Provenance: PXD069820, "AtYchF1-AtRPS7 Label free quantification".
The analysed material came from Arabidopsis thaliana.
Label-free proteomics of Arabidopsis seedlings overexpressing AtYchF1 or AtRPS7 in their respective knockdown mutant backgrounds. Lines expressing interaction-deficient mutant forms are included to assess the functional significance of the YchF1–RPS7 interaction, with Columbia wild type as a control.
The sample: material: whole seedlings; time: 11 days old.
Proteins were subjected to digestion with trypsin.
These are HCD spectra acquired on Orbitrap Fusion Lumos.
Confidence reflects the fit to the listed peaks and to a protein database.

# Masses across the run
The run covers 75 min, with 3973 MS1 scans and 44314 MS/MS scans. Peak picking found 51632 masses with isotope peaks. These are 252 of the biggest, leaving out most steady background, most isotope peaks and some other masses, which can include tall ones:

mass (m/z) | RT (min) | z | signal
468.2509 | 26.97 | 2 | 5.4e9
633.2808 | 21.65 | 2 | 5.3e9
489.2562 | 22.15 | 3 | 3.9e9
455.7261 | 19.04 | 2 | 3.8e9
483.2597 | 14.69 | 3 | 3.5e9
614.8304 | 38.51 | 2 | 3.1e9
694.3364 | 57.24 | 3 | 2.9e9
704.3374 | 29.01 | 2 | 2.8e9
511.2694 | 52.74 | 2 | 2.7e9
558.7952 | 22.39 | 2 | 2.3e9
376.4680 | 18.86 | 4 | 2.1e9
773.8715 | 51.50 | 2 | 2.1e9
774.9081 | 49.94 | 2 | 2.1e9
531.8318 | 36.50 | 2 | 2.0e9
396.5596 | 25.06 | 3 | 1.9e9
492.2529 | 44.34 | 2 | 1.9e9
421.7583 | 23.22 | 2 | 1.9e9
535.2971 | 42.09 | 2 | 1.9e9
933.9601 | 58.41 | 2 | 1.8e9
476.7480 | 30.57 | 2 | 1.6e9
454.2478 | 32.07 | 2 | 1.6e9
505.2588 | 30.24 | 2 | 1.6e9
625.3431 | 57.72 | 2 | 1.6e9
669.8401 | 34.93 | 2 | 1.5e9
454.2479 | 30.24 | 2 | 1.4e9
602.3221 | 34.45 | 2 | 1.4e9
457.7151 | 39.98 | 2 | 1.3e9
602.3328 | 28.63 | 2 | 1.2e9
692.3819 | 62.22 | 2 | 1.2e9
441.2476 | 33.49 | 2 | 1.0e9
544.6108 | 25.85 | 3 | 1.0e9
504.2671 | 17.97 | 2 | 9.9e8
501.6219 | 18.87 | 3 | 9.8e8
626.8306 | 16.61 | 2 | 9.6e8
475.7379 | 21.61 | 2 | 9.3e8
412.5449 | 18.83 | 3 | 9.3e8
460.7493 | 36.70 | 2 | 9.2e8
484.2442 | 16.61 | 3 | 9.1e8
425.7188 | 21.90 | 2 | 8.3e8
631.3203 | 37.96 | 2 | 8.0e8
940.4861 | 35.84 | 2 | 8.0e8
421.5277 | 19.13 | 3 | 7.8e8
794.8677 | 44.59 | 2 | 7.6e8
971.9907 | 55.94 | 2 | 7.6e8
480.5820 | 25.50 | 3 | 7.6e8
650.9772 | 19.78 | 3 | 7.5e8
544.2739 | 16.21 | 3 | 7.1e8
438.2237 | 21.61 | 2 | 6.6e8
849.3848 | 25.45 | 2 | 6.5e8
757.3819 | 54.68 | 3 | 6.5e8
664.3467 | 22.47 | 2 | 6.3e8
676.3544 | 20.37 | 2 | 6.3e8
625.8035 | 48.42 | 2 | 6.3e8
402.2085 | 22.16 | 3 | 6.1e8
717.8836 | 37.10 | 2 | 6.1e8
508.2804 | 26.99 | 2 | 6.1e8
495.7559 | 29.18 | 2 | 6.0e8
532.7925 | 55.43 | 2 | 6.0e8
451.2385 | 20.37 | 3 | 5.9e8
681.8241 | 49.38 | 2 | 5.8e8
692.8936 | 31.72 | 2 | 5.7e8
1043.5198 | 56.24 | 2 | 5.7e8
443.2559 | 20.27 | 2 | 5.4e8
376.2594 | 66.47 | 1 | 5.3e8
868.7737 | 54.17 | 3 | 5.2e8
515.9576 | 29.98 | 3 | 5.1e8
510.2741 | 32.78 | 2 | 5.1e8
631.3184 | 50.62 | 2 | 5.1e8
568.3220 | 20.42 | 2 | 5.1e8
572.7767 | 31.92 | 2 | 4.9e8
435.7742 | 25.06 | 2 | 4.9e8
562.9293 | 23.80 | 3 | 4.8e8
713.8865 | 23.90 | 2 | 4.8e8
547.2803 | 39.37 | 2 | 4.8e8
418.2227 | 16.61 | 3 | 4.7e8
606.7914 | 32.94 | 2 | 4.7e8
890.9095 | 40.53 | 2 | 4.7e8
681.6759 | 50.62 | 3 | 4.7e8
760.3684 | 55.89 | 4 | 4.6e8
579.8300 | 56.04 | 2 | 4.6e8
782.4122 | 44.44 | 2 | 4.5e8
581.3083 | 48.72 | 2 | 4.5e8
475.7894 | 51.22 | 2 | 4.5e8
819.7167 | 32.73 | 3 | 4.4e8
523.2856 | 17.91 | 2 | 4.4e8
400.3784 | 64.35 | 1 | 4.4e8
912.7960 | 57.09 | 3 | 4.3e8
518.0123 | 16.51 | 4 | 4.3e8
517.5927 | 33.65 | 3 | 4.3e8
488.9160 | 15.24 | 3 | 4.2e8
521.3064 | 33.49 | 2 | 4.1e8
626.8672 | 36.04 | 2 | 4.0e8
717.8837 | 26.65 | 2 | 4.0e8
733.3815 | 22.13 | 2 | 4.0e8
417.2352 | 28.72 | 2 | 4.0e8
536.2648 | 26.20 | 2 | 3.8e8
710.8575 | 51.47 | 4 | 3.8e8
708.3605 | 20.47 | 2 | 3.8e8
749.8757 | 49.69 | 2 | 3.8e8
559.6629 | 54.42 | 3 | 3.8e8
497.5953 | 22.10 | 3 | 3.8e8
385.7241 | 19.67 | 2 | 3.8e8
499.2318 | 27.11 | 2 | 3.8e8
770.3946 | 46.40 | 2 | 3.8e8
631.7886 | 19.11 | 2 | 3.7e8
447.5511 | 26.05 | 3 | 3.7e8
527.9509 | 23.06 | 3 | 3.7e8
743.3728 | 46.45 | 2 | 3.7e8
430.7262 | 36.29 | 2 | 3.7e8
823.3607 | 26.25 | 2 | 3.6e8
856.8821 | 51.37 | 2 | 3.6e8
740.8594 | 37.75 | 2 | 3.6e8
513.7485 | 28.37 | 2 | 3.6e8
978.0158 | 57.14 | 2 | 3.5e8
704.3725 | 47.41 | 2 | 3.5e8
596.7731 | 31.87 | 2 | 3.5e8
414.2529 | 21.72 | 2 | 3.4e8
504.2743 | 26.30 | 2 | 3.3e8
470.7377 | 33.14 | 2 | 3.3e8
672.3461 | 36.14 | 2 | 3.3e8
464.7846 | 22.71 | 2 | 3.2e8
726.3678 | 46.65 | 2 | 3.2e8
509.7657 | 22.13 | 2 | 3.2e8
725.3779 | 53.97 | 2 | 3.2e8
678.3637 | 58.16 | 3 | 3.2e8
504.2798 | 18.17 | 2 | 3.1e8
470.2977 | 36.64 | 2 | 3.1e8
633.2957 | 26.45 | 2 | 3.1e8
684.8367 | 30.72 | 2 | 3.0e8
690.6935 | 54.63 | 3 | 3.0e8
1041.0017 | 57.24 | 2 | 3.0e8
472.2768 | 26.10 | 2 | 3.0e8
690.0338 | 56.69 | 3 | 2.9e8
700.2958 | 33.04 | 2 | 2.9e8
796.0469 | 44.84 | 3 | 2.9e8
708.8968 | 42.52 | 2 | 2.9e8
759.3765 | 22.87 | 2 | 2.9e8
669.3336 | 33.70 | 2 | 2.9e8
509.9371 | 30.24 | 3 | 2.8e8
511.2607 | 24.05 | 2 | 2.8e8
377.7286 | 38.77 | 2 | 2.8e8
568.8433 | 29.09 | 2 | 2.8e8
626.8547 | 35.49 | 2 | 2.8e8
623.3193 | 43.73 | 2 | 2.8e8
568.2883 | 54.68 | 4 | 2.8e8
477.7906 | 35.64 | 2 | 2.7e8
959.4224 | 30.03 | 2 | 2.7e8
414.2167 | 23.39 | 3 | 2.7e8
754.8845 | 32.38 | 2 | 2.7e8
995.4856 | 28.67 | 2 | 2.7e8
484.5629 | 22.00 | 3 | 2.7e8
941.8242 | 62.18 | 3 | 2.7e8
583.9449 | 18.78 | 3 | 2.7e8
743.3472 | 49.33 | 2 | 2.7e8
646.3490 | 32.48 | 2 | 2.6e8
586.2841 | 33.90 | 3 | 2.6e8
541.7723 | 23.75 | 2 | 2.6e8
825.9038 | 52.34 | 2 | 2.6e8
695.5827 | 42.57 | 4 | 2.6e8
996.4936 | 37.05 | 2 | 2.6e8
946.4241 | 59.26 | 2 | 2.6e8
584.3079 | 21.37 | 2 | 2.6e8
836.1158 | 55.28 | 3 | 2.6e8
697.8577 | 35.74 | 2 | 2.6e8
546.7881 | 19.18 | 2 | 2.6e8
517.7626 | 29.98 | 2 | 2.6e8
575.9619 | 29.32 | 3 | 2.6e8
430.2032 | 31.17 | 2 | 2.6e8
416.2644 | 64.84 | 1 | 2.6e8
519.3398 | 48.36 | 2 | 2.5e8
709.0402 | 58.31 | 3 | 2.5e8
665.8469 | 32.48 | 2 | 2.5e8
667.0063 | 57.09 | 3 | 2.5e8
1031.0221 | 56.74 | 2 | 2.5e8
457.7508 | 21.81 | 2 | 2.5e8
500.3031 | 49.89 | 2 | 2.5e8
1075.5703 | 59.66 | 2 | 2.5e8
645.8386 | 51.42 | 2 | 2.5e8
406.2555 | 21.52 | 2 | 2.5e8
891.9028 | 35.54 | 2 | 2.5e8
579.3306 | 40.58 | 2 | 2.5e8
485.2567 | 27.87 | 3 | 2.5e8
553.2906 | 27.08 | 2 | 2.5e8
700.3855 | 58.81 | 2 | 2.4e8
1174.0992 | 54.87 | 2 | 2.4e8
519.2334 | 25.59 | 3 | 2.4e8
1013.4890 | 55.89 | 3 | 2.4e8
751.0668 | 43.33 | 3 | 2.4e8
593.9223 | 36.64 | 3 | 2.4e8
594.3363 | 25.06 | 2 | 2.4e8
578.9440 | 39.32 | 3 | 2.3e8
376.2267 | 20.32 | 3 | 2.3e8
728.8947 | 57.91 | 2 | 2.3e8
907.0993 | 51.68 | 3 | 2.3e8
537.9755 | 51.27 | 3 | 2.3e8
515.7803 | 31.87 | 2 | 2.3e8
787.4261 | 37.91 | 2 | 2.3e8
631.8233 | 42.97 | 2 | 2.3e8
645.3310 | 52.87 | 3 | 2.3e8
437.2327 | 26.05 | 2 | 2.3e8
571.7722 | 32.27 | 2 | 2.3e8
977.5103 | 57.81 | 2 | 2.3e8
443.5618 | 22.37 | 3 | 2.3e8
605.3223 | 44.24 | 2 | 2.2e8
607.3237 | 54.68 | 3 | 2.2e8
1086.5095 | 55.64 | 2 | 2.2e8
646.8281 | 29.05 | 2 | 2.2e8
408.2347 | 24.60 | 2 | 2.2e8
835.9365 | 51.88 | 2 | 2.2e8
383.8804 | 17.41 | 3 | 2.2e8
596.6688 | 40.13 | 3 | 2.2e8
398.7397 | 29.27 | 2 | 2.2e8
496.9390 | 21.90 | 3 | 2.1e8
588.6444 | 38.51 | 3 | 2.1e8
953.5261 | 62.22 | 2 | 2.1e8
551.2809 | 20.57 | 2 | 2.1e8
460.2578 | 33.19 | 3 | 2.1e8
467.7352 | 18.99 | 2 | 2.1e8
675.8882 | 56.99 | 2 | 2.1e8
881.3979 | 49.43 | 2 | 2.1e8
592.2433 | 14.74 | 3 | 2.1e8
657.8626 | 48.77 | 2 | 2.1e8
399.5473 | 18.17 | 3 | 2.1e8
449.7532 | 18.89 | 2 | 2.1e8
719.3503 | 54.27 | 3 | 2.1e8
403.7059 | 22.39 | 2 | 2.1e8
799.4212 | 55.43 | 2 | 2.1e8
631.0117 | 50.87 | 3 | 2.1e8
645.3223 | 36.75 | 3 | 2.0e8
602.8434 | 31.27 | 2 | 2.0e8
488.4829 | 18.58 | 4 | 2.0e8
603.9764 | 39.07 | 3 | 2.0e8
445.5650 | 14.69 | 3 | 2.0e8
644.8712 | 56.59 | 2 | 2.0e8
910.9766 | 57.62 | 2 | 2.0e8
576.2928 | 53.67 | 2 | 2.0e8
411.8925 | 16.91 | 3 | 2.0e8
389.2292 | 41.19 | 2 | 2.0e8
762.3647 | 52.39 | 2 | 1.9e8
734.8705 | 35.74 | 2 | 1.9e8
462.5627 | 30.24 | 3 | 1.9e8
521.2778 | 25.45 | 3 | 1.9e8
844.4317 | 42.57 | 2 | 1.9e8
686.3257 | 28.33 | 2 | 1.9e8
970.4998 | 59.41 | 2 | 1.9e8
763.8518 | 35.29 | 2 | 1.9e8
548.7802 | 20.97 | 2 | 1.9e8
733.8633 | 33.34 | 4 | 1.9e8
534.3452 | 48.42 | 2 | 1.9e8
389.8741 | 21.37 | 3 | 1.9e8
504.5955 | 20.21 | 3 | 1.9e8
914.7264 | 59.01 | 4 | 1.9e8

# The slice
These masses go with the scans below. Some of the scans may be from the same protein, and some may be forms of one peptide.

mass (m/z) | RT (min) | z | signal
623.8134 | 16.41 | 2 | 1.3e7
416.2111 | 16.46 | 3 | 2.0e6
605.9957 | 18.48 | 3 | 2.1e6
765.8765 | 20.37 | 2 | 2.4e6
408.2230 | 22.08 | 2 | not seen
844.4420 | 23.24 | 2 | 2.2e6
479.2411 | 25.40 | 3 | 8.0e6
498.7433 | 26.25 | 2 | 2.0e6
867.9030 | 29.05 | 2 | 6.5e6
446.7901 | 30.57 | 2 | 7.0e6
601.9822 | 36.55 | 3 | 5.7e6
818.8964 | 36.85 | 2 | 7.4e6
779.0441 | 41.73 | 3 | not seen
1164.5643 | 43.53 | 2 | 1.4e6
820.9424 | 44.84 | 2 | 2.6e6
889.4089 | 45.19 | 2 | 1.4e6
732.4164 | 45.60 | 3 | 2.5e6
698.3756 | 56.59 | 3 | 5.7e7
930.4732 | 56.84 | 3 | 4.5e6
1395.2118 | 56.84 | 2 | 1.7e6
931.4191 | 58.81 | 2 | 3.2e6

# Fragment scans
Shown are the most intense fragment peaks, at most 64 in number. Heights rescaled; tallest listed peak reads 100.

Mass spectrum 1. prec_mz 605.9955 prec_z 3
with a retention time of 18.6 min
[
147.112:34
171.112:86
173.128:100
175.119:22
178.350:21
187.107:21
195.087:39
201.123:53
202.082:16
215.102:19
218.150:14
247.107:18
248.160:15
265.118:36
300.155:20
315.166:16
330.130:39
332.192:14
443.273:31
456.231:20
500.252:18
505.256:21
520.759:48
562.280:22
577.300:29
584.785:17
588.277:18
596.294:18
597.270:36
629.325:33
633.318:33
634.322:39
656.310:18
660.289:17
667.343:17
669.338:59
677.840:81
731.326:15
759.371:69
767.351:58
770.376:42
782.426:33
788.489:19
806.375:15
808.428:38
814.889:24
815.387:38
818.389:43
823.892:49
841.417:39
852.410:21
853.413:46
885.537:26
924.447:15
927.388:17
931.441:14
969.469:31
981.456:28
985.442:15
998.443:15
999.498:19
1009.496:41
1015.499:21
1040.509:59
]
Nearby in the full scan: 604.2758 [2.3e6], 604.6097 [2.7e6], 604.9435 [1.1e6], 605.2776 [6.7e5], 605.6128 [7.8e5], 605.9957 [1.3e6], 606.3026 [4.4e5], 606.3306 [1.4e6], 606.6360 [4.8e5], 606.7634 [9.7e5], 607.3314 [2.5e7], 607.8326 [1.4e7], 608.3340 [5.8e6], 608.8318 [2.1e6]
Match: TVVDKSDDAPAETVLKK 90%
From: Membrane steroid-binding protein 1 (MSBP1, Q9XFM6)
Interpreted peaks:
y1: 147.112
a2: 173.128
b2: 201.123
y8^2: 443.273
b13-18^2: 656.310
y7: 788.489
y15^2: 808.428
y8: 885.537
b9: 931.441

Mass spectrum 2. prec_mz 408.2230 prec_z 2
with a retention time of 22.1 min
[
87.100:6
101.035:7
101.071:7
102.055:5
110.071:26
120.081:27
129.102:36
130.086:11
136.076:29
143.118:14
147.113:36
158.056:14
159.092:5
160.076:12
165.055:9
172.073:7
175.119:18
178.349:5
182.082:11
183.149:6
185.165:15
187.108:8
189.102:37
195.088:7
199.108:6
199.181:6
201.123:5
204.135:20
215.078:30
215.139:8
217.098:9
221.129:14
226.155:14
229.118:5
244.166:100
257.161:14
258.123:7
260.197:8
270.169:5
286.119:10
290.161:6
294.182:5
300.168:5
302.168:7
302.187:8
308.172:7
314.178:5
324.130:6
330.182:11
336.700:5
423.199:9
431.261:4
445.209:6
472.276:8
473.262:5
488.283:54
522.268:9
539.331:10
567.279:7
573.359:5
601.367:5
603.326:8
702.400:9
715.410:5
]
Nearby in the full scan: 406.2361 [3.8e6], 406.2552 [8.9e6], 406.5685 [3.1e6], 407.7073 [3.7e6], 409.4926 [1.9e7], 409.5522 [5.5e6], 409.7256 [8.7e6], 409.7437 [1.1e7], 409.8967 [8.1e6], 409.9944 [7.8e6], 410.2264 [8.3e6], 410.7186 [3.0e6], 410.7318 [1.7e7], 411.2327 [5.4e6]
Match: [Carbamyl]-GGGIGGGIGK 85%
From: Transmembrane protein (KRATOS, Q9LW52)
Interpreted peaks:
b1: 101.035
y1-18: 129.102
y1-17: 130.086
y1: 147.113
b2: 158.056
GGG internal: 172.073
y2-17: 187.108
y2: 204.135
b3: 215.078
y5: 431.261
y6: 488.283
y7: 601.367
y9: 715.410

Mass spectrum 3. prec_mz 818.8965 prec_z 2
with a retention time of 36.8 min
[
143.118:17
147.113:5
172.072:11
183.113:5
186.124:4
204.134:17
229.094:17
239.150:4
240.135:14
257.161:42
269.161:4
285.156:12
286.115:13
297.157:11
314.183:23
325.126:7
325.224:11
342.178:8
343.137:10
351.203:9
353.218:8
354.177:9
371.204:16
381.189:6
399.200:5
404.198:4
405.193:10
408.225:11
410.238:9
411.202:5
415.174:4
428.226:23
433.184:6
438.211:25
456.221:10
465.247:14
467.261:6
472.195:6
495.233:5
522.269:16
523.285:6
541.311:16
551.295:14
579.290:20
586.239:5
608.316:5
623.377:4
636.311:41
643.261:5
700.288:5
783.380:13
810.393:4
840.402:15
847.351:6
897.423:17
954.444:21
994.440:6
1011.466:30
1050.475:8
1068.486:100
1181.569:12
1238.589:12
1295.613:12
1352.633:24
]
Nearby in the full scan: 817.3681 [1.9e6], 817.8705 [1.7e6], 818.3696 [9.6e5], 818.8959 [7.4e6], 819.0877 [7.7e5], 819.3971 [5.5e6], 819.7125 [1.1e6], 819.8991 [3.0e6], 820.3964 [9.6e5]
Match: GGGIGGGIGGGGGFGGGGGFGK 99%
From: Transmembrane protein (KRATOS, Q9LW52)
Interpreted peaks:
y1: 147.113
b3: 172.072
y2-18: 186.124
y2: 204.134
GGGG internal: 229.094
a4: 257.161
b4: 285.156
a5: 314.183
b5: 342.178
y3: 351.203
a6: 371.204
b6-18: 381.189
b6: 399.200
y4: 408.225
a7: 428.226
b7-18: 438.211
b7: 456.221
y5: 465.247
y6: 522.269
b8-18: 551.295
y7: 579.290
b9-18: 608.316
y8: 636.311
y9: 783.380
y10: 840.402
y11: 897.423
y12: 954.444
y13-17: 994.440
y13: 1011.466
y14: 1068.486
y15: 1181.569
y16: 1238.589
y17: 1295.613
y18: 1352.633

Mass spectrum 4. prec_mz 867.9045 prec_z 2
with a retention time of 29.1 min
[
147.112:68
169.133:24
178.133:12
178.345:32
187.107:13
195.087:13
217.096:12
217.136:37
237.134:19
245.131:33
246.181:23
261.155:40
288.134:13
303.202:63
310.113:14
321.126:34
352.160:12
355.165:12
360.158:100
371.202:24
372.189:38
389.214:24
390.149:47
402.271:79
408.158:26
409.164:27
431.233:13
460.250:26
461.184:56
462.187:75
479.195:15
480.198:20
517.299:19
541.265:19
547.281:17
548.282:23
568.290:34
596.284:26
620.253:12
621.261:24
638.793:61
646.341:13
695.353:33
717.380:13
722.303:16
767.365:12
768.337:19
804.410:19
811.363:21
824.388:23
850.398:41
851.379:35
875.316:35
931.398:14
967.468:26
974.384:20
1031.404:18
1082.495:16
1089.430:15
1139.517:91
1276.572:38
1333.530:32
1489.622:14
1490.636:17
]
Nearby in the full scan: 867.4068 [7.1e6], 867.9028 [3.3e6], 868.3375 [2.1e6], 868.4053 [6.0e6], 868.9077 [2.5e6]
Match: LMDVHGDYSAEDVGVK 99%
From: Small ribosomal subunit protein eS1z (RPS3AA, Q9CAV0)
Interpreted peaks:
y1: 147.112
HG internal: 195.087
a2: 217.136
VH internal: 237.134
b2: 245.131
y2: 246.181
y3: 303.202
HGD internal: 310.113
DVH internal: 352.160
b3: 360.158
y4: 402.271
y5: 517.299
a5: 568.290
b5: 596.284
y12^2: 638.793
y6: 646.341
y7: 717.380
b7: 768.337
y8: 804.410
y15^2: 811.363
b8: 931.398
y9: 967.468
y10: 1082.495
y11: 1139.517
y12: 1276.572
b12: 1333.530
b14: 1489.622
b14 isotope: 1490.636

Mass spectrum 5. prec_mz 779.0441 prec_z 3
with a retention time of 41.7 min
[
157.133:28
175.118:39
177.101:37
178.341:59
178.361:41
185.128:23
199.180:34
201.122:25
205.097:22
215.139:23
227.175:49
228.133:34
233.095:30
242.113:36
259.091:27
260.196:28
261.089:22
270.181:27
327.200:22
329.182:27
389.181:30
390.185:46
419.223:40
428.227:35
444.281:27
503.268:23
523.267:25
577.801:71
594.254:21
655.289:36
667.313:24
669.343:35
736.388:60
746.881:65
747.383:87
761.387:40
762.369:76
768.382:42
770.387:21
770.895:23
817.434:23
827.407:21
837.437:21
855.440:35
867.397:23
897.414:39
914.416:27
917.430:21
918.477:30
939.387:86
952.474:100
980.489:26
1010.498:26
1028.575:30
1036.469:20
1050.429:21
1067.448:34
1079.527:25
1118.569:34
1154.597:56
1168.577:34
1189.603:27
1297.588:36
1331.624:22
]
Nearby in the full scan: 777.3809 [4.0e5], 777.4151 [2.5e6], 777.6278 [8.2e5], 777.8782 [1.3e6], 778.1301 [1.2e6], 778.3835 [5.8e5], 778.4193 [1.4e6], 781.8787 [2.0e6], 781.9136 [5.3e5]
Match: HRVFEVSLADLQGDEDNAYR as its M+1 isotope 90%
From: Small ribosomal subunit protein eS1z (RPS3AA, Q9CAV0)
Interpreted peaks:
y1: 175.118
b7-18^2: 419.223
b7^2: 428.227
y4: 523.267
b10^2: 577.801
b5: 669.343
b7-18: 837.437
b7: 855.440
b16-18^2: 897.414
y8: 939.387
y9-17: 1050.429
y9: 1067.448
b10: 1154.597

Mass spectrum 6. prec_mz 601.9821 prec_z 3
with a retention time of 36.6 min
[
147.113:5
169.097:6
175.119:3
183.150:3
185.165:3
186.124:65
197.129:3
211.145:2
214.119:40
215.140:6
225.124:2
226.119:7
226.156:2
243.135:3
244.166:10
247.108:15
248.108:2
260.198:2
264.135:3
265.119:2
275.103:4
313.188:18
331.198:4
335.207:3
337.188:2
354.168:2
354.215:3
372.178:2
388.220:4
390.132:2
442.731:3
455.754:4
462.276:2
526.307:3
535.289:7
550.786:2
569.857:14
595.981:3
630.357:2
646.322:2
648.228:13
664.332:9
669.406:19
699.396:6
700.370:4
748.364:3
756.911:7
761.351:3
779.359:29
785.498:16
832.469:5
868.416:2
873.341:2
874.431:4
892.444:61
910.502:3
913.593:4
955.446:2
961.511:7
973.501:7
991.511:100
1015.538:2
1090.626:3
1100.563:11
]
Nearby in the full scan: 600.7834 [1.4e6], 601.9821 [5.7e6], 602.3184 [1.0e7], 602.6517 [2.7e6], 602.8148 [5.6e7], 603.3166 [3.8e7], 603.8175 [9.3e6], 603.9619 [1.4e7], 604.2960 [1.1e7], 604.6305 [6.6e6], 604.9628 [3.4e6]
Match: QYDGSDPQKPLLMAIK 90%
From: Membrane steroid-binding protein 1 (MSBP1, Q9XFM6)
Interpreted peaks:
y1: 147.113
y2: 260.198
a2: 264.135
b2-17: 275.103
b3-17: 390.132
y4: 462.276
y10^2: 569.857
p-18^3: 595.981
b6-18: 648.228
y13^2: 699.396
y14^2: 756.911
y7: 785.498
b8-18: 873.341
y8: 913.593
Probably co-isolated: NVVLDEFGSPK [z=2] - b2 214.119, y2 244.166, b3 313.188, y3 331.198, y4 388.220, y5 535.289, y6 664.332, y7 779.359, b8 874.431, y8 892.444, y9 991.511

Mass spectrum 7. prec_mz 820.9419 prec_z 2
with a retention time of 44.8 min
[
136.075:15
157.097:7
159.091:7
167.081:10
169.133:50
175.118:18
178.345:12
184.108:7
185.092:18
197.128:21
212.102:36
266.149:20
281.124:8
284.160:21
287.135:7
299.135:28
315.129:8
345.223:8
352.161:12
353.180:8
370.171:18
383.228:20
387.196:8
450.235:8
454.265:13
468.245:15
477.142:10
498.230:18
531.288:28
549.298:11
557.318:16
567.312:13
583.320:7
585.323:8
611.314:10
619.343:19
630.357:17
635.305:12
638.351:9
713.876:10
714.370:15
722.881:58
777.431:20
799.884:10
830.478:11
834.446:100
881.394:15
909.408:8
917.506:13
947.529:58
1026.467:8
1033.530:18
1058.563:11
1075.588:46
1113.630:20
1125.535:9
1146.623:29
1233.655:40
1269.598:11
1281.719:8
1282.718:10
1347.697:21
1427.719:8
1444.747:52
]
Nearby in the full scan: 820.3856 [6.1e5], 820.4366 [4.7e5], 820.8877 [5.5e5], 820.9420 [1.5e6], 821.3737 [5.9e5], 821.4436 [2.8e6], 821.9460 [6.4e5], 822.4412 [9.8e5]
Match: PVPNSAQLGFVGEVAR 99%
From: Acetylglutamate kinase, chloroplastic (NAGK, Q9SCL7)
Interpreted peaks:
VG internal: 157.097
a2: 169.133
y1: 175.118
PN-28 internal: 184.108
b2: 197.128
PN internal: 212.102
PNS-18 internal: 281.124
SAQ internal: 287.135
PNS internal: 299.135
y3: 345.223
PNSA internal: 370.171
PNSAQ internal: 498.230
y5: 531.288
PNSAQL internal: 611.314
y6: 630.357
y14-18^2: 713.876
y14-17^2: 714.370
y14^2: 722.881
y7: 777.431
y8: 834.446
y9: 947.529
y10-17: 1058.563
y10: 1075.588
y11: 1146.623
y12: 1233.655
y13: 1347.697
y14-17: 1427.719
y14: 1444.747

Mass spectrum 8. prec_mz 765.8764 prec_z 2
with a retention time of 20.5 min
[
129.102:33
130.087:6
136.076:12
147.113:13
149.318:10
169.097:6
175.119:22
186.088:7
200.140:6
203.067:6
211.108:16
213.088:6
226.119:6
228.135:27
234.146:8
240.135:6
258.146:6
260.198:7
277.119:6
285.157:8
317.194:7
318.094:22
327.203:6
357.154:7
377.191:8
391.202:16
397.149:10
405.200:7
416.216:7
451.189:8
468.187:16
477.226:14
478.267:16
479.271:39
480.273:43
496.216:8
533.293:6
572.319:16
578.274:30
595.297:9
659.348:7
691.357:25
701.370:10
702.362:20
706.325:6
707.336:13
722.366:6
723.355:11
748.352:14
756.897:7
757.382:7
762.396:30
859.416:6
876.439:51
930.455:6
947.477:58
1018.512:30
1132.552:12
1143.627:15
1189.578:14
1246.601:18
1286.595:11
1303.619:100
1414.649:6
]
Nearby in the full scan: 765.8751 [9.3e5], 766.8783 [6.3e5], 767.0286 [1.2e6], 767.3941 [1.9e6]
Match: VQGGGNAANALTC[Carbamidomethyl]AAR 99%
From: PfkB-like carbohydrate kinase family protein (At4g28706, F4JM15)
Interpreted peaks:
y1: 175.119
QG internal: 186.088
a2: 200.140
b2-17: 211.108
b2: 228.135
b3: 285.157
y3: 317.194
y4: 477.226
b6-17: 496.216
y5: 578.274
y12^2: 595.297
y6: 691.357
y15-18^2: 707.336
y7: 762.396
y8-17: 859.416
y8: 876.439
y9-17: 930.455
y9: 947.477
y10: 1018.512
y11: 1132.552
y12: 1189.578
y13: 1246.601
y14-17: 1286.595
y14: 1303.619
y15-17: 1414.649

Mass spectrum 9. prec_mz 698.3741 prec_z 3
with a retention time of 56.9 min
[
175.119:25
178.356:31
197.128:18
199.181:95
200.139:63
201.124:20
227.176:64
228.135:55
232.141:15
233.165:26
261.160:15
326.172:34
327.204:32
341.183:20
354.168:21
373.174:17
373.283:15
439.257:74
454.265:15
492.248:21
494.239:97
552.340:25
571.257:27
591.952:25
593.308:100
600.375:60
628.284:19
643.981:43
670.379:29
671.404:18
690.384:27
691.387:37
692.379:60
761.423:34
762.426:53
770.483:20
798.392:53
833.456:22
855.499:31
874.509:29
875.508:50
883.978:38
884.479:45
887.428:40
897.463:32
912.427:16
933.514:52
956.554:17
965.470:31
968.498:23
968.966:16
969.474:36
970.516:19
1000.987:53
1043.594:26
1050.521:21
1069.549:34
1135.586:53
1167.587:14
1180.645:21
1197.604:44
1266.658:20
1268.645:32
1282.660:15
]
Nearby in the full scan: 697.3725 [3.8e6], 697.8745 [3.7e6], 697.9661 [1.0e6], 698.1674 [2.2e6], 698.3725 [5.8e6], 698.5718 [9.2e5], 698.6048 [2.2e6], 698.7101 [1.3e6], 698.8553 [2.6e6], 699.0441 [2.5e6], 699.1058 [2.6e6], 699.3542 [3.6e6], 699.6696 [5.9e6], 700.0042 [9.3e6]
Match: NLVSLINAAGATAVGLSGHDGR 99%
From: Acetylglutamate kinase, chloroplastic (NAGK, Q9SCL7)
Interpreted peaks:
y1: 175.119
a2: 200.139
b2: 228.135
y2: 232.141
b3: 327.204
y6: 628.284
p-18^3: 692.379
y8: 798.392
y19^2: 883.978
y19^2 isotope: 884.479
y9: 897.463
y20^2: 933.514
y10: 968.498
y11: 1069.549
y13: 1197.604
y14: 1268.645

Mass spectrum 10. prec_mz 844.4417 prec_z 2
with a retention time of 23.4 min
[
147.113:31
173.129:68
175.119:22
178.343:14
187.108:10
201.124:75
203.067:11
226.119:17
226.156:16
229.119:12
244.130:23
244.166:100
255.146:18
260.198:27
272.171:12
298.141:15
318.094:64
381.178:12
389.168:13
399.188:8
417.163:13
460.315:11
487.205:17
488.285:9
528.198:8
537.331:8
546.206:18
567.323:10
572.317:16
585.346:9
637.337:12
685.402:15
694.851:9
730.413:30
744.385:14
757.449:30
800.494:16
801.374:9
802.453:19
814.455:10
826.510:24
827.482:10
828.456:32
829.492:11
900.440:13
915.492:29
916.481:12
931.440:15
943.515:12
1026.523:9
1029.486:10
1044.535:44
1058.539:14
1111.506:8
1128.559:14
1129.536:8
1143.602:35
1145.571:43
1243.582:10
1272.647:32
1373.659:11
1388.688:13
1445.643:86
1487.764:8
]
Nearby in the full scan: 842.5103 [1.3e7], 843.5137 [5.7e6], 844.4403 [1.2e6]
Compared with scan 1, this peptide measures about 128.10 Da lighter. Shared peaks include scan 1's b2, b9 and y1. Shifted by that mass, divided by the ion's charge: scan 1's y8 to 757.449 (y7 here), y15^2 to 744.385 (y14^2 here).
Match: TVVDKSDDAPAETVLK 99%
From: Membrane steroid-binding protein 1 (MSBP1, Q9XFM6)
Interpreted peaks:
y1: 147.113
a2: 173.129
b2: 201.124
y2: 260.198
PAE internal: 298.141
SDD internal: 318.094
PAET internal: 399.188
y4: 460.315
y12^2: 637.337
y13^2: 694.851
y14^2: 744.385
y7: 757.449
b9: 931.440
y9: 943.515
y10: 1058.539
y11: 1145.571
y13: 1388.688
y14: 1487.764

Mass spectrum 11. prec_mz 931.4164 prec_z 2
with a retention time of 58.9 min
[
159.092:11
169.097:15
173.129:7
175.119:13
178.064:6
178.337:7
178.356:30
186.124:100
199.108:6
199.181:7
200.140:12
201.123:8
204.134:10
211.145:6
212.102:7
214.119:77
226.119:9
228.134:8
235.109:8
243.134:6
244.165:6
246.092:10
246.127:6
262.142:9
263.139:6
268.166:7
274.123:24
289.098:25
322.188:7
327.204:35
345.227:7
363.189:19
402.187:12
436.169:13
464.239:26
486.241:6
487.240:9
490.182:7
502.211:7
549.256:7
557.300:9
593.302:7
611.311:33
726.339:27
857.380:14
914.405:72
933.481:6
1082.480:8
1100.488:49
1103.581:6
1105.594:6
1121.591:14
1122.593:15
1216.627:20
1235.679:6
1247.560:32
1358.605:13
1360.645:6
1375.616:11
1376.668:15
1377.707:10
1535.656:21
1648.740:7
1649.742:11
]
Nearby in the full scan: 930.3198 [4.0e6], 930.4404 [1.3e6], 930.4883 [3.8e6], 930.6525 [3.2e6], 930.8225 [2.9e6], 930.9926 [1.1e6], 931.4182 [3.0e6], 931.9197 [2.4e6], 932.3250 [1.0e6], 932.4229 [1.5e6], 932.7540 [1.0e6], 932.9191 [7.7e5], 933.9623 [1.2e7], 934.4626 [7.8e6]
Match: NVLC[Carbamidomethyl]QFWGMDFTTDK 99%
From: Small ribosomal subunit protein eS1z (RPS3AA, Q9CAV0)
Interpreted peaks:
W immonium: 159.092
a2: 186.124
b2: 214.119
y2: 262.142
LC[Carbamidomethyl] internal: 274.123
C[Carbamidomethyl]Q internal: 289.098
b3: 327.204
y3: 363.189
LC[Carbamidomethyl]Q internal: 402.187
C[Carbamidomethyl]QF internal: 436.169
y4: 464.239
b4: 487.240
WGMD internal: 490.182
LC[Carbamidomethyl]QF internal: 549.256
y5-18: 593.302
y5: 611.311
y6: 726.339
y7: 857.380
y8: 914.405
y9-18: 1082.480
y9: 1100.488
y10: 1247.560
y11-17: 1358.605
y11: 1375.616
y12: 1535.656
y13: 1648.740
y13 isotope: 1649.742

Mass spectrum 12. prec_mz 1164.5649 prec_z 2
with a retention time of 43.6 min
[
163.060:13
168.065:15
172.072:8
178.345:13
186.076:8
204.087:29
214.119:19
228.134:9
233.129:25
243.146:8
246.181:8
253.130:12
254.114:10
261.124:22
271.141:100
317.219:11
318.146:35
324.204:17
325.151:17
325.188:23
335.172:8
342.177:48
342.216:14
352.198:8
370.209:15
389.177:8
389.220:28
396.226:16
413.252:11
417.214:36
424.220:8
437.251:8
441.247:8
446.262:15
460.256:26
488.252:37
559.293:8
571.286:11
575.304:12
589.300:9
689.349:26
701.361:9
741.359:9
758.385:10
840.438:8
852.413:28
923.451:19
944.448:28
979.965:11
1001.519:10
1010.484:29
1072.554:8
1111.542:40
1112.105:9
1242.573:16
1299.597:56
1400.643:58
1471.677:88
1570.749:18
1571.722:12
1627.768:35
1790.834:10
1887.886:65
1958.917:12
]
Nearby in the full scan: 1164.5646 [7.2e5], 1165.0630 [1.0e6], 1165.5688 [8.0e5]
Match: VNGVAPYGVATGMTSAYNEEAVK 99%
From: Short-chain dehydrogenase reductase 4 (SDR4, F4J2Z7)
Interpreted peaks:
NG internal: 172.072
b2: 214.119
GVA internal: 228.134
PY-28 internal: 233.129
a3: 243.146
y2: 246.181
b3-18: 253.130
b3-17: 254.114
PY internal: 261.124
b3: 271.141
y3: 317.219
PYG internal: 318.146
GVAP internal: 325.188
NGVA internal: 342.177
a4: 342.216
b4-18: 352.198
b4: 370.209
a5: 413.252
PYGV internal: 417.214
b5-17: 424.220
b5: 441.247
y4: 446.262
PYGVA internal: 488.252
y5: 575.304
PYGVAT internal: 589.300
y6: 689.349
b7: 701.361
b8-17: 741.359
b8: 758.385
y7: 852.413
y8: 923.451
y18^2: 944.448
y19^2: 979.965
y9: 1010.484
y11: 1242.573
y12: 1299.597
y13: 1400.643
y14: 1471.677
y15: 1570.749
y16: 1627.768
y17: 1790.834
y18: 1887.886
y19: 1958.917

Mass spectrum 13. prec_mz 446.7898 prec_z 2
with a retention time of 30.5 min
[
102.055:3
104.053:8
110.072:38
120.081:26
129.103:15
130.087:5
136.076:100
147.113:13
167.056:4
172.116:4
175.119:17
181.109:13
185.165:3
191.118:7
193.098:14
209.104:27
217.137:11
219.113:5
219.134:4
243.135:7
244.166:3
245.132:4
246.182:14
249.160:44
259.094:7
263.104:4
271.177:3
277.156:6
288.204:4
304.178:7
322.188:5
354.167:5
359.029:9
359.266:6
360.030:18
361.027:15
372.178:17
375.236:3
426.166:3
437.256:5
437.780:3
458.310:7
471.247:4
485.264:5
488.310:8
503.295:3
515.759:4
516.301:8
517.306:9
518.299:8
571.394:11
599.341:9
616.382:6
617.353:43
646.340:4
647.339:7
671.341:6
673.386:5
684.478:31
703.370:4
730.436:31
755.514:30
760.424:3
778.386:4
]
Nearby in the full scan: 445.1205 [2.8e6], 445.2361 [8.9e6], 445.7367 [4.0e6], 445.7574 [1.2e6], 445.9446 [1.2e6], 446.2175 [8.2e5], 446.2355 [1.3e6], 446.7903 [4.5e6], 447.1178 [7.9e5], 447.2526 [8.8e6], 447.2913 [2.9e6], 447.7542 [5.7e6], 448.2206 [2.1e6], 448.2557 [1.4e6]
Match: HALLGLIR 98%
From: Short-chain dehydrogenase reductase 4 (SDR4, F4J2Z7) (or a close relative)
Interpreted peaks:
H immonium: 110.072
y1: 175.119
a2: 181.109
b2: 209.104
y2-17: 271.177
y2: 288.204
b3-18: 304.178
b3: 322.188
y4: 458.310
y5: 571.394
y6: 684.478
y7: 755.514

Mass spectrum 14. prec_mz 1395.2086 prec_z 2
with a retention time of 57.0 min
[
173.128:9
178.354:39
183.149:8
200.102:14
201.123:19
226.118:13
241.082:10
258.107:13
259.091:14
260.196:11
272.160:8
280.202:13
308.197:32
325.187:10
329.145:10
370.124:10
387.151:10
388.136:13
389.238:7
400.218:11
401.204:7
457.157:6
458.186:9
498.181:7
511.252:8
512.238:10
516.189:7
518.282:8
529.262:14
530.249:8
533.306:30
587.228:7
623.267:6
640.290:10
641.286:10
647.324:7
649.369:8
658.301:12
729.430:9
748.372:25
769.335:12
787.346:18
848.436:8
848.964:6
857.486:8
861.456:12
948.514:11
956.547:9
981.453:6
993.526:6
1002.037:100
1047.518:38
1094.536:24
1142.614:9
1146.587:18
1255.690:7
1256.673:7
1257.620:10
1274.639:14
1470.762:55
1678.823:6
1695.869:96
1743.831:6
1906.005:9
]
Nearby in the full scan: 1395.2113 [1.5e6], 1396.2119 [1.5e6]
Match: SLAQEEEPPIPQPVQVGEITEEELK 99%
From: Membrane steroid-binding protein 1 (MSBP1, Q9XFM6)
Interpreted peaks:
a2: 173.128
AQ internal: 200.102
b2: 201.123
PQ internal: 226.118
EE-18 internal: 241.082
QE internal: 258.107
EE internal: 259.091
y2: 260.196
b3: 272.160
PPI internal: 308.197
QPV internal: 325.187
AQE internal: 329.145
EEE-18 internal: 370.124
QEE internal: 387.151
EEE internal: 388.136
y3: 389.238
b4: 400.218
GEIT internal: 401.204
AQEE internal: 458.186
b5-18: 511.252
b5-17: 512.238
QEEE internal: 516.189
y4: 518.282
b5: 529.262
PPIPQ internal: 533.306
b6-18: 640.290
y5: 647.324
PQPVQV internal: 649.369
b6: 658.301
y6: 748.372
b7-18: 769.335
b7: 787.346
y15^2: 848.436
y7: 861.456
b9: 981.453
y18-17^2: 993.526
y18^2: 1002.037
y9: 1047.518
b10: 1094.536
y10: 1146.587
y11-17: 1257.620
y11: 1274.639
y13: 1470.762
y15: 1695.869
y17: 1906.005

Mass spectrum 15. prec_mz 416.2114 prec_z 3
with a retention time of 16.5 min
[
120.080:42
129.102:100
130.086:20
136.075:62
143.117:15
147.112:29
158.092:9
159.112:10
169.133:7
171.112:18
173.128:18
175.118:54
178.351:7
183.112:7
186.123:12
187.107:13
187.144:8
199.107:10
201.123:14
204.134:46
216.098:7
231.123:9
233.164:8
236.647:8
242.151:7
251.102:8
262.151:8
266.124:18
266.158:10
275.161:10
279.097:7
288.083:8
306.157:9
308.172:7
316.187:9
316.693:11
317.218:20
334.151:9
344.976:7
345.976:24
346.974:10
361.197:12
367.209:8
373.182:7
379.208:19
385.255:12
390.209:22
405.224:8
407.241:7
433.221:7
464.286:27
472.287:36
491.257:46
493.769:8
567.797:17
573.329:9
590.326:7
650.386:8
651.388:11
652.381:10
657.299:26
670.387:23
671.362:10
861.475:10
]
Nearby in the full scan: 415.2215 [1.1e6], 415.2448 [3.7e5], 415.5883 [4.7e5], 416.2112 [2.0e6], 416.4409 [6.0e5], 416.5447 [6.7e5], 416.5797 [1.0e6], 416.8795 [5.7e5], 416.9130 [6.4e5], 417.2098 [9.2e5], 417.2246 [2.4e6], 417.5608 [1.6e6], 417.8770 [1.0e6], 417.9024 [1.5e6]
Match: HQIYDVTQSR 99%
From: Membrane steroid-binding protein 1 (MSBP1, Q9XFM6)
Interpreted peaks:
Y immonium: 136.075
y1-17: 158.092
y1: 175.118
y2: 262.151
b2: 266.124
b3-18: 361.197
y3-17: 373.182
b3: 379.208
y3: 390.209
y4: 491.257
y5: 590.326
b5: 657.299
Probably co-isolated: KHTVQSVFLGK [z=3] - y1 147.112, y2 204.134, b2 266.158, y3 317.218, b3 367.209, y4 464.286, y6 650.386

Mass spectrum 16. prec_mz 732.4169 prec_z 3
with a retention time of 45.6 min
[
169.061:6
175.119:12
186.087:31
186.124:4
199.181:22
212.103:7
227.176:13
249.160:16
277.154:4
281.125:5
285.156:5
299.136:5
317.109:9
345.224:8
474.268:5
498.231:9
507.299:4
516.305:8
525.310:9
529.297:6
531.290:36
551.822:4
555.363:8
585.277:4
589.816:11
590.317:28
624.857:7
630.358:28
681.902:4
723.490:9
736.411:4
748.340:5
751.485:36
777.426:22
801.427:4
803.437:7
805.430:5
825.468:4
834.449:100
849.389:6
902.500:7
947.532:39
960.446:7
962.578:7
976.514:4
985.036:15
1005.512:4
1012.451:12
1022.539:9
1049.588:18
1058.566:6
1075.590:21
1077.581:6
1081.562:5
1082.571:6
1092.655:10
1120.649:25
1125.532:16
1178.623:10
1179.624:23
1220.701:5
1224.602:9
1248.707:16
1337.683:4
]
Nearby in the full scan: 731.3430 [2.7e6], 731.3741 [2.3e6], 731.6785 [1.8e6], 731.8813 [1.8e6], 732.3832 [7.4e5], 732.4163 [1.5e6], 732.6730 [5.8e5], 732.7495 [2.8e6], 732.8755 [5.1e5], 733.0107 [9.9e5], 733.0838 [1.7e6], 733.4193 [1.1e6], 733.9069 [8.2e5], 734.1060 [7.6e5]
Against scan 7, the neutral mass is about 554.36 Da heavier. The peaks in common include that scan's y1, y3, y5, y6, y7, y8, y9 and y10. Moved by the same mass: that scan's b2 to 751.485 (b7 here).
Match: LLTARPVPNSAQLGFVGEVAR 99%
From: Acetylglutamate kinase, chloroplastic (NAGK, Q9SCL7)
Interpreted peaks:
y1: 175.119
a2: 199.181
PN internal: 212.103
b2: 227.176
PNS-18 internal: 281.125
PNS internal: 299.136
y3: 345.224
y4: 474.268
PNSAQ internal: 498.231
b10-18^2: 516.305
b10^2: 525.310
y10-18^2: 529.297
y5: 531.290
b11-18^2: 551.822
b5: 555.363
b12^2: 624.857
y6: 630.358
a7: 723.490
b7: 751.485
y7: 777.426
y8: 834.449
y9: 947.532
b9: 962.578
y19-17^2: 976.514
y19^2: 985.036
y10-17: 1058.566
y10: 1075.590
a11: 1092.655
b11: 1120.649
b12: 1248.707

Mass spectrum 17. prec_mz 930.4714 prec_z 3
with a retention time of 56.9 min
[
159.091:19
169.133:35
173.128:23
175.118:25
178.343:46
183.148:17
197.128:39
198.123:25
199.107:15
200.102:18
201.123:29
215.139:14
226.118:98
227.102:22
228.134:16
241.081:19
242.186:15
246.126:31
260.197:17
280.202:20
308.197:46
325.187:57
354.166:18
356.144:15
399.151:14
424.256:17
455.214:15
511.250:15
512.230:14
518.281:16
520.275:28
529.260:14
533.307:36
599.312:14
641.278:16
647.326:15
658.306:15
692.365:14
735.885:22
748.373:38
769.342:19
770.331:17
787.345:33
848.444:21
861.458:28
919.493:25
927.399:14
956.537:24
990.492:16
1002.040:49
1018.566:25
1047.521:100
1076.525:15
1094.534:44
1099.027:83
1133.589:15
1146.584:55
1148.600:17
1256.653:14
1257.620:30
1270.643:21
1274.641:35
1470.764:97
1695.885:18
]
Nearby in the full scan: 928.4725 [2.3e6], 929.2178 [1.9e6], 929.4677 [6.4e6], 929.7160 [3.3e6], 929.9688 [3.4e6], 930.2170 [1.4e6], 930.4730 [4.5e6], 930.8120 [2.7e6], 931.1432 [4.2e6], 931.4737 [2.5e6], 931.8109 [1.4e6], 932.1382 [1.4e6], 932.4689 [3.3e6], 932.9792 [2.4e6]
The same neutral mass as scan 14, at another charge and at about the same time. Shared peaks include that scan's y7, y9, y10, y11, y13, y15, y15^2 and y18^2.
Match: SLAQEEEPPIPQPVQVGEITEEELK 99%
From: Membrane steroid-binding protein 1 (MSBP1, Q9XFM6)
Interpreted peaks:
PV-28 internal: 169.133
a2: 173.128
PV internal: 197.128
PQ-28 internal: 198.123
EP-28 internal: 199.107
AQ internal: 200.102
b2: 201.123
IT internal: 215.139
PQ internal: 226.118
EP internal: 227.102
VQ internal: 228.134
y2-18: 242.186
y2: 260.197
PPI internal: 308.197
QPV internal: 325.187
EEP internal: 356.144
PVQV internal: 424.256
b5-18: 511.250
b5-17: 512.230
y4: 518.281
b5: 529.260
PPIPQ internal: 533.307
b6-17: 641.278
y5: 647.326
b6: 658.306
y13^2: 735.885
y6: 748.373
b7-18: 769.342
b7-17: 770.331
b7: 787.345
y15^2: 848.444
y7: 861.458
y8: 990.492
y18^2: 1002.040
y9: 1047.521
b10-18: 1076.525
b10: 1094.534
y10: 1146.584
y11-18: 1256.653
y11-17: 1257.620
y11: 1274.641
y13: 1470.764
y15: 1695.885

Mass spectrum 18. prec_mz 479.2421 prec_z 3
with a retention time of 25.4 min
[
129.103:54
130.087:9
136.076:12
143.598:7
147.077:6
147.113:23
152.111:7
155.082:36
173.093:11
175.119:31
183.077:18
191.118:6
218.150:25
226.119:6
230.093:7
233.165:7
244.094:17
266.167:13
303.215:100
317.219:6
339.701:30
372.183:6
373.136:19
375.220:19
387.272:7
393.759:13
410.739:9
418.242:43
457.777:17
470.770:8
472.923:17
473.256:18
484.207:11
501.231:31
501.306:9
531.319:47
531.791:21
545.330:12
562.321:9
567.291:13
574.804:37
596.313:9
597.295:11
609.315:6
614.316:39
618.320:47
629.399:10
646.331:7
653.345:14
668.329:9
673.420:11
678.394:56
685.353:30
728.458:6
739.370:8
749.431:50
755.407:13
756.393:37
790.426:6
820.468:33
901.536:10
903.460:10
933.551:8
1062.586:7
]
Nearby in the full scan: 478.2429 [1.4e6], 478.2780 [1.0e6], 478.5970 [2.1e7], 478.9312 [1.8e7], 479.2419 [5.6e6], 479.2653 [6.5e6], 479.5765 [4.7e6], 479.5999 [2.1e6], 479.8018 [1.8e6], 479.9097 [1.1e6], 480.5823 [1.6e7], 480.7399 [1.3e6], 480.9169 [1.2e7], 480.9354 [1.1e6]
Match: EASSC[Carbamidomethyl]DLKDLVAK 99%
From: Small ribosomal subunit protein eS1z (RPS3AA, Q9CAV0)
Interpreted peaks:
y1-18: 129.103
y1-17: 130.087
y1: 147.113
a2: 173.093
b2-18: 183.077
y2: 218.150
y3: 317.219
y7^2: 393.759
y5: 545.330
y10^2: 574.804
y11-18^2: 609.315
y11^2: 618.320
y6: 673.420
y8: 901.536
Probably co-isolated: KNEEIAAFLDKR [z=3] - y1 175.119, y2 303.215, y3 418.242, b4 501.231, b5 614.316, y5 678.394, b6 685.353, y6 749.431, b7 756.393, y7 820.468, b8 903.460, y8 933.551

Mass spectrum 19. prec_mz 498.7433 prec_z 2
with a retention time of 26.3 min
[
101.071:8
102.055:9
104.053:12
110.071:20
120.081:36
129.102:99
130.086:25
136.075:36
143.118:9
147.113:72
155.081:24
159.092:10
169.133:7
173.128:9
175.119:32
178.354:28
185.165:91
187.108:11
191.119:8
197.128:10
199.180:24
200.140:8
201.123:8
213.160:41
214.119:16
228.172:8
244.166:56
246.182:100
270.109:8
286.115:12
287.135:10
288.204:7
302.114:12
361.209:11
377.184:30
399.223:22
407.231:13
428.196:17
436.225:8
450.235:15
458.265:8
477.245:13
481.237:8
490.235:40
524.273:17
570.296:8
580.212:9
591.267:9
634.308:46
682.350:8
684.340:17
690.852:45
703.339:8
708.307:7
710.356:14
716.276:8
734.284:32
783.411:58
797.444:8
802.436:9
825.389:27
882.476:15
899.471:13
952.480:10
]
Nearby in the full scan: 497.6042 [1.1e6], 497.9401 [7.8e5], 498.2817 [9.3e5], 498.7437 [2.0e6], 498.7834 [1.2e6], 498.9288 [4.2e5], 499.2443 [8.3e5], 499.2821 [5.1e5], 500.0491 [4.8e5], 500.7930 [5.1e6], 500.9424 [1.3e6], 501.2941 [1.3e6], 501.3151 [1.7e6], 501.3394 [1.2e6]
Match: [Carbamyl]-KDWYDVK 55% or K[Carbamyl]DWYDVK 30%
From: Small ribosomal subunit protein eS1z (RPS3AA, Q9CAV0) (or a close relative)
Interpreted peaks, assuming the first:
y1-18: 129.102
y1-17: 130.086
Y immonium: 136.075
y1: 147.113
W immonium: 159.092
y2-18: 228.172
y2: 246.182
b2-17: 270.109
b2: 287.135
y3: 361.209
p-17^2: 490.235
y4: 524.273
y5: 710.356
b5-17: 734.284

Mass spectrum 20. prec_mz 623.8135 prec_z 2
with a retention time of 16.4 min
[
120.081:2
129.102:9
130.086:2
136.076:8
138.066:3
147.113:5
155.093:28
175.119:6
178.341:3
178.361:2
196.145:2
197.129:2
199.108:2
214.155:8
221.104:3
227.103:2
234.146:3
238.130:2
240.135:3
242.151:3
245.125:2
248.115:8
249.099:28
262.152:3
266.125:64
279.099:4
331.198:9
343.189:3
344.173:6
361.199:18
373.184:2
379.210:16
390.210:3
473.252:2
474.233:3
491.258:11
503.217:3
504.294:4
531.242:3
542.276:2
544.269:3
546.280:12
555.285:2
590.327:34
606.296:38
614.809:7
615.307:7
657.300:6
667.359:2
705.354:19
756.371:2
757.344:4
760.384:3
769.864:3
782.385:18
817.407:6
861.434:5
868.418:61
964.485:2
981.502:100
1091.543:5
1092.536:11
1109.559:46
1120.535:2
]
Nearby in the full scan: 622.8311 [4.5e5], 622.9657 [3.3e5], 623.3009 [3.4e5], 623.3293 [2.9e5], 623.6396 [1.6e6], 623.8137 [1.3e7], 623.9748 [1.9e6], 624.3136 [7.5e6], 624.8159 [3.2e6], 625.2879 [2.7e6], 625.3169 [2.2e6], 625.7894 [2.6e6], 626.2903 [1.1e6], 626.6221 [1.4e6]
The same neutral mass as scan 15, at another charge and at about the same time. Recurring here: scan 15's b2, b3, b5, y1, y2, y3, y4 and y5.
Match: HQIYDVTQSR 99%
From: Membrane steroid-binding protein 1 (MSBP1, Q9XFM6)
Interpreted peaks:
Y immonium: 136.076
y1: 175.119
QI-28 internal: 214.155
a2: 238.130
QI internal: 242.151
y2-17: 245.125
b2-18: 248.115
b2-17: 249.099
y2: 262.152
b2: 266.125
YD internal: 279.099
y6-18^2: 344.173
b3-18: 361.199
y3-17: 373.184
b3: 379.210
y3: 390.210
y4-18: 473.252
y4-17: 474.233
y4: 491.258
b4: 542.276
y9-18^2: 546.280
y9^2: 555.285
y5: 590.327
p-18^2: 614.809
p-17^2: 615.307
b5: 657.300
y6: 705.354
b6: 756.371
y7: 868.418
y8: 981.502
y9-18: 1091.543
y9-17: 1092.536
y9: 1109.559
Probably co-isolated: RAIYYDPETGKEDPSK [z=3] - y1 147.113, y2 234.146, y3 331.198, b4 504.294, b5 667.359, y7 760.384, b6 782.385, y8 861.434

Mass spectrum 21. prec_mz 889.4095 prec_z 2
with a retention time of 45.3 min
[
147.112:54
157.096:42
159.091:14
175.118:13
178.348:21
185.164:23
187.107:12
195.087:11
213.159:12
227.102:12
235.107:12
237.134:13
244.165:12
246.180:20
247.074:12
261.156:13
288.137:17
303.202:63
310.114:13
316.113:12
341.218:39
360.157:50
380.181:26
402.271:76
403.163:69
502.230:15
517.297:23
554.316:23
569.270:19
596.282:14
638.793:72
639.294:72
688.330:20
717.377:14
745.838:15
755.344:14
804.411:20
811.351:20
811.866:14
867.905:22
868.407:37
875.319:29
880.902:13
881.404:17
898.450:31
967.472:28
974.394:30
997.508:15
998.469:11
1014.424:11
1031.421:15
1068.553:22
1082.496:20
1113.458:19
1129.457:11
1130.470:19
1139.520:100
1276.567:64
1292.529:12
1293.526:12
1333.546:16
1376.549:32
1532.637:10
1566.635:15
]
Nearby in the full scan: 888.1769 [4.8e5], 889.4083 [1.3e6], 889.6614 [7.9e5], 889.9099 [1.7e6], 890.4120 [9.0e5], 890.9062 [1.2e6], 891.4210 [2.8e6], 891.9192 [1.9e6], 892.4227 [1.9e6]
Against scan 4, this peptide measures about 43.01 Da heavier. The peaks in common include that scan's y5, y7, y8, y9, y10, y11, y12 and y12^2. Moved by the same mass: that scan's b2 to 288.137, b3 to 403.163, b5 to 639.294, b7 to 811.351, b8 to 974.394.
Match: [Carbamyl]-LMDVHGDYSAEDVGVK 90%
From: Small ribosomal subunit protein eS1z (RPS3AA, Q9CAV0)
Interpreted peaks:
y1: 147.112
b1: 157.096
HG internal: 195.087
VH internal: 237.134
y2: 246.180
MD internal: 247.074
b2: 288.137
y3: 303.202
HGD internal: 310.114
AED internal: 316.113
y4: 402.271
b3: 403.163
b4: 502.230
y5: 517.297
y12^2: 638.793
b5: 639.294
y13^2: 688.330
y7: 717.377
y14^2: 745.838
y8: 804.411
b7: 811.351
p-17^2: 880.902
p-17^2 isotope: 881.404
y9: 967.472
b8: 974.394
y10: 1082.496
y11: 1139.520
y12: 1276.567
b12: 1376.549
b14: 1532.637

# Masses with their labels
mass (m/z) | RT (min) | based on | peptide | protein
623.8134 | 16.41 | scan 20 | HQIYDVTQSR | MSBP1
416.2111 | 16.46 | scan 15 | HQIYDVTQSR | MSBP1
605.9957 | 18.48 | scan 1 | TVVDKSDDAPAETVLKK | MSBP1
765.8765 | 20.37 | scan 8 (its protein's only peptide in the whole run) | VQGGGNAANALTC[Carbamidomethyl]AAR | PfkB-like carbohydrate kinase family protein (F4JM15) (rests on one peptide)
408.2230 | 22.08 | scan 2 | [Carbamyl]-GGGIGGGIGK | KRATOS
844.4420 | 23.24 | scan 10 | TVVDKSDDAPAETVLK | MSBP1
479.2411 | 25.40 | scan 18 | EASSC[Carbamidomethyl]DLKDLVAK | RPS3AA
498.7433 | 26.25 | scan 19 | [Carbamyl]-KDWYDVK (site uncertain) | RPS3AA (or a close relative)
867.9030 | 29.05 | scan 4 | LMDVHGDYSAEDVGVK | RPS3AA
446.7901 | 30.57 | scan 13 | HALLGLIR | SDR4 (or a close relative)
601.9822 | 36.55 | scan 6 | QYDGSDPQKPLLMAIK | MSBP1
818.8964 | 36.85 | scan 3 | GGGIGGGIGGGGGFGGGGGFGK | KRATOS
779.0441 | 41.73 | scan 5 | HRVFEVSLADLQGDEDNAYR as its M+1 isotope | RPS3AA
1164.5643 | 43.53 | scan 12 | VNGVAPYGVATGMTSAYNEEAVK | SDR4
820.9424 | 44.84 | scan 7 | PVPNSAQLGFVGEVAR | NAGK
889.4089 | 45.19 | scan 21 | [Carbamyl]-LMDVHGDYSAEDVGVK | RPS3AA
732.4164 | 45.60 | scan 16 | LLTARPVPNSAQLGFVGEVAR | NAGK
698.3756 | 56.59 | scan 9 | NLVSLINAAGATAVGLSGHDGR | NAGK
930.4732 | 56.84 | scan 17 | SLAQEEEPPIPQPVQVGEITEEELK | MSBP1
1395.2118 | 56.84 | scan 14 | SLAQEEEPPIPQPVQVGEITEEELK | MSBP1
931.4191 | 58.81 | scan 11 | NVLC[Carbamidomethyl]QFWGMDFTTDK | RPS3AA

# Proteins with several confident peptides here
- Scans 1, 6, 10, 14, 15, 17 and 20: 5 peptides of Membrane steroid-binding protein 1 (MSBP1, Q9XFM6). These scans cover residues 57-107 and 202-218 of its 220 residues.
- Scans 2 and 3: 2 peptides of Transmembrane protein (KRATOS, Q9LW52). These scans cover residues 127-136 and 371-392 of its 452 residues.
- Scans 4, 5, 11, 18, 19 and 21: 5 peptides of Small ribosomal subunit protein eS1z (RPS3AA, Q9CAV0). These scans cover residues 27-33, 63-82, 95-109, 175-187 and 228-243 of its 262 residues. 1 of the peptides could also come from a close relative.
- Scans 7, 9 and 16: 3 peptides of Acetylglutamate kinase, chloroplastic (NAGK, Q9SCL7). These scans cover residues 169-211 of its 347 residues.
- Scans 12 and 13: 2 peptides of Short-chain dehydrogenase reductase 4 (SDR4, F4J2Z7). These scans cover residues 200-207 and 220-242 of its 298 residues. 1 of the peptides could also come from a close relative.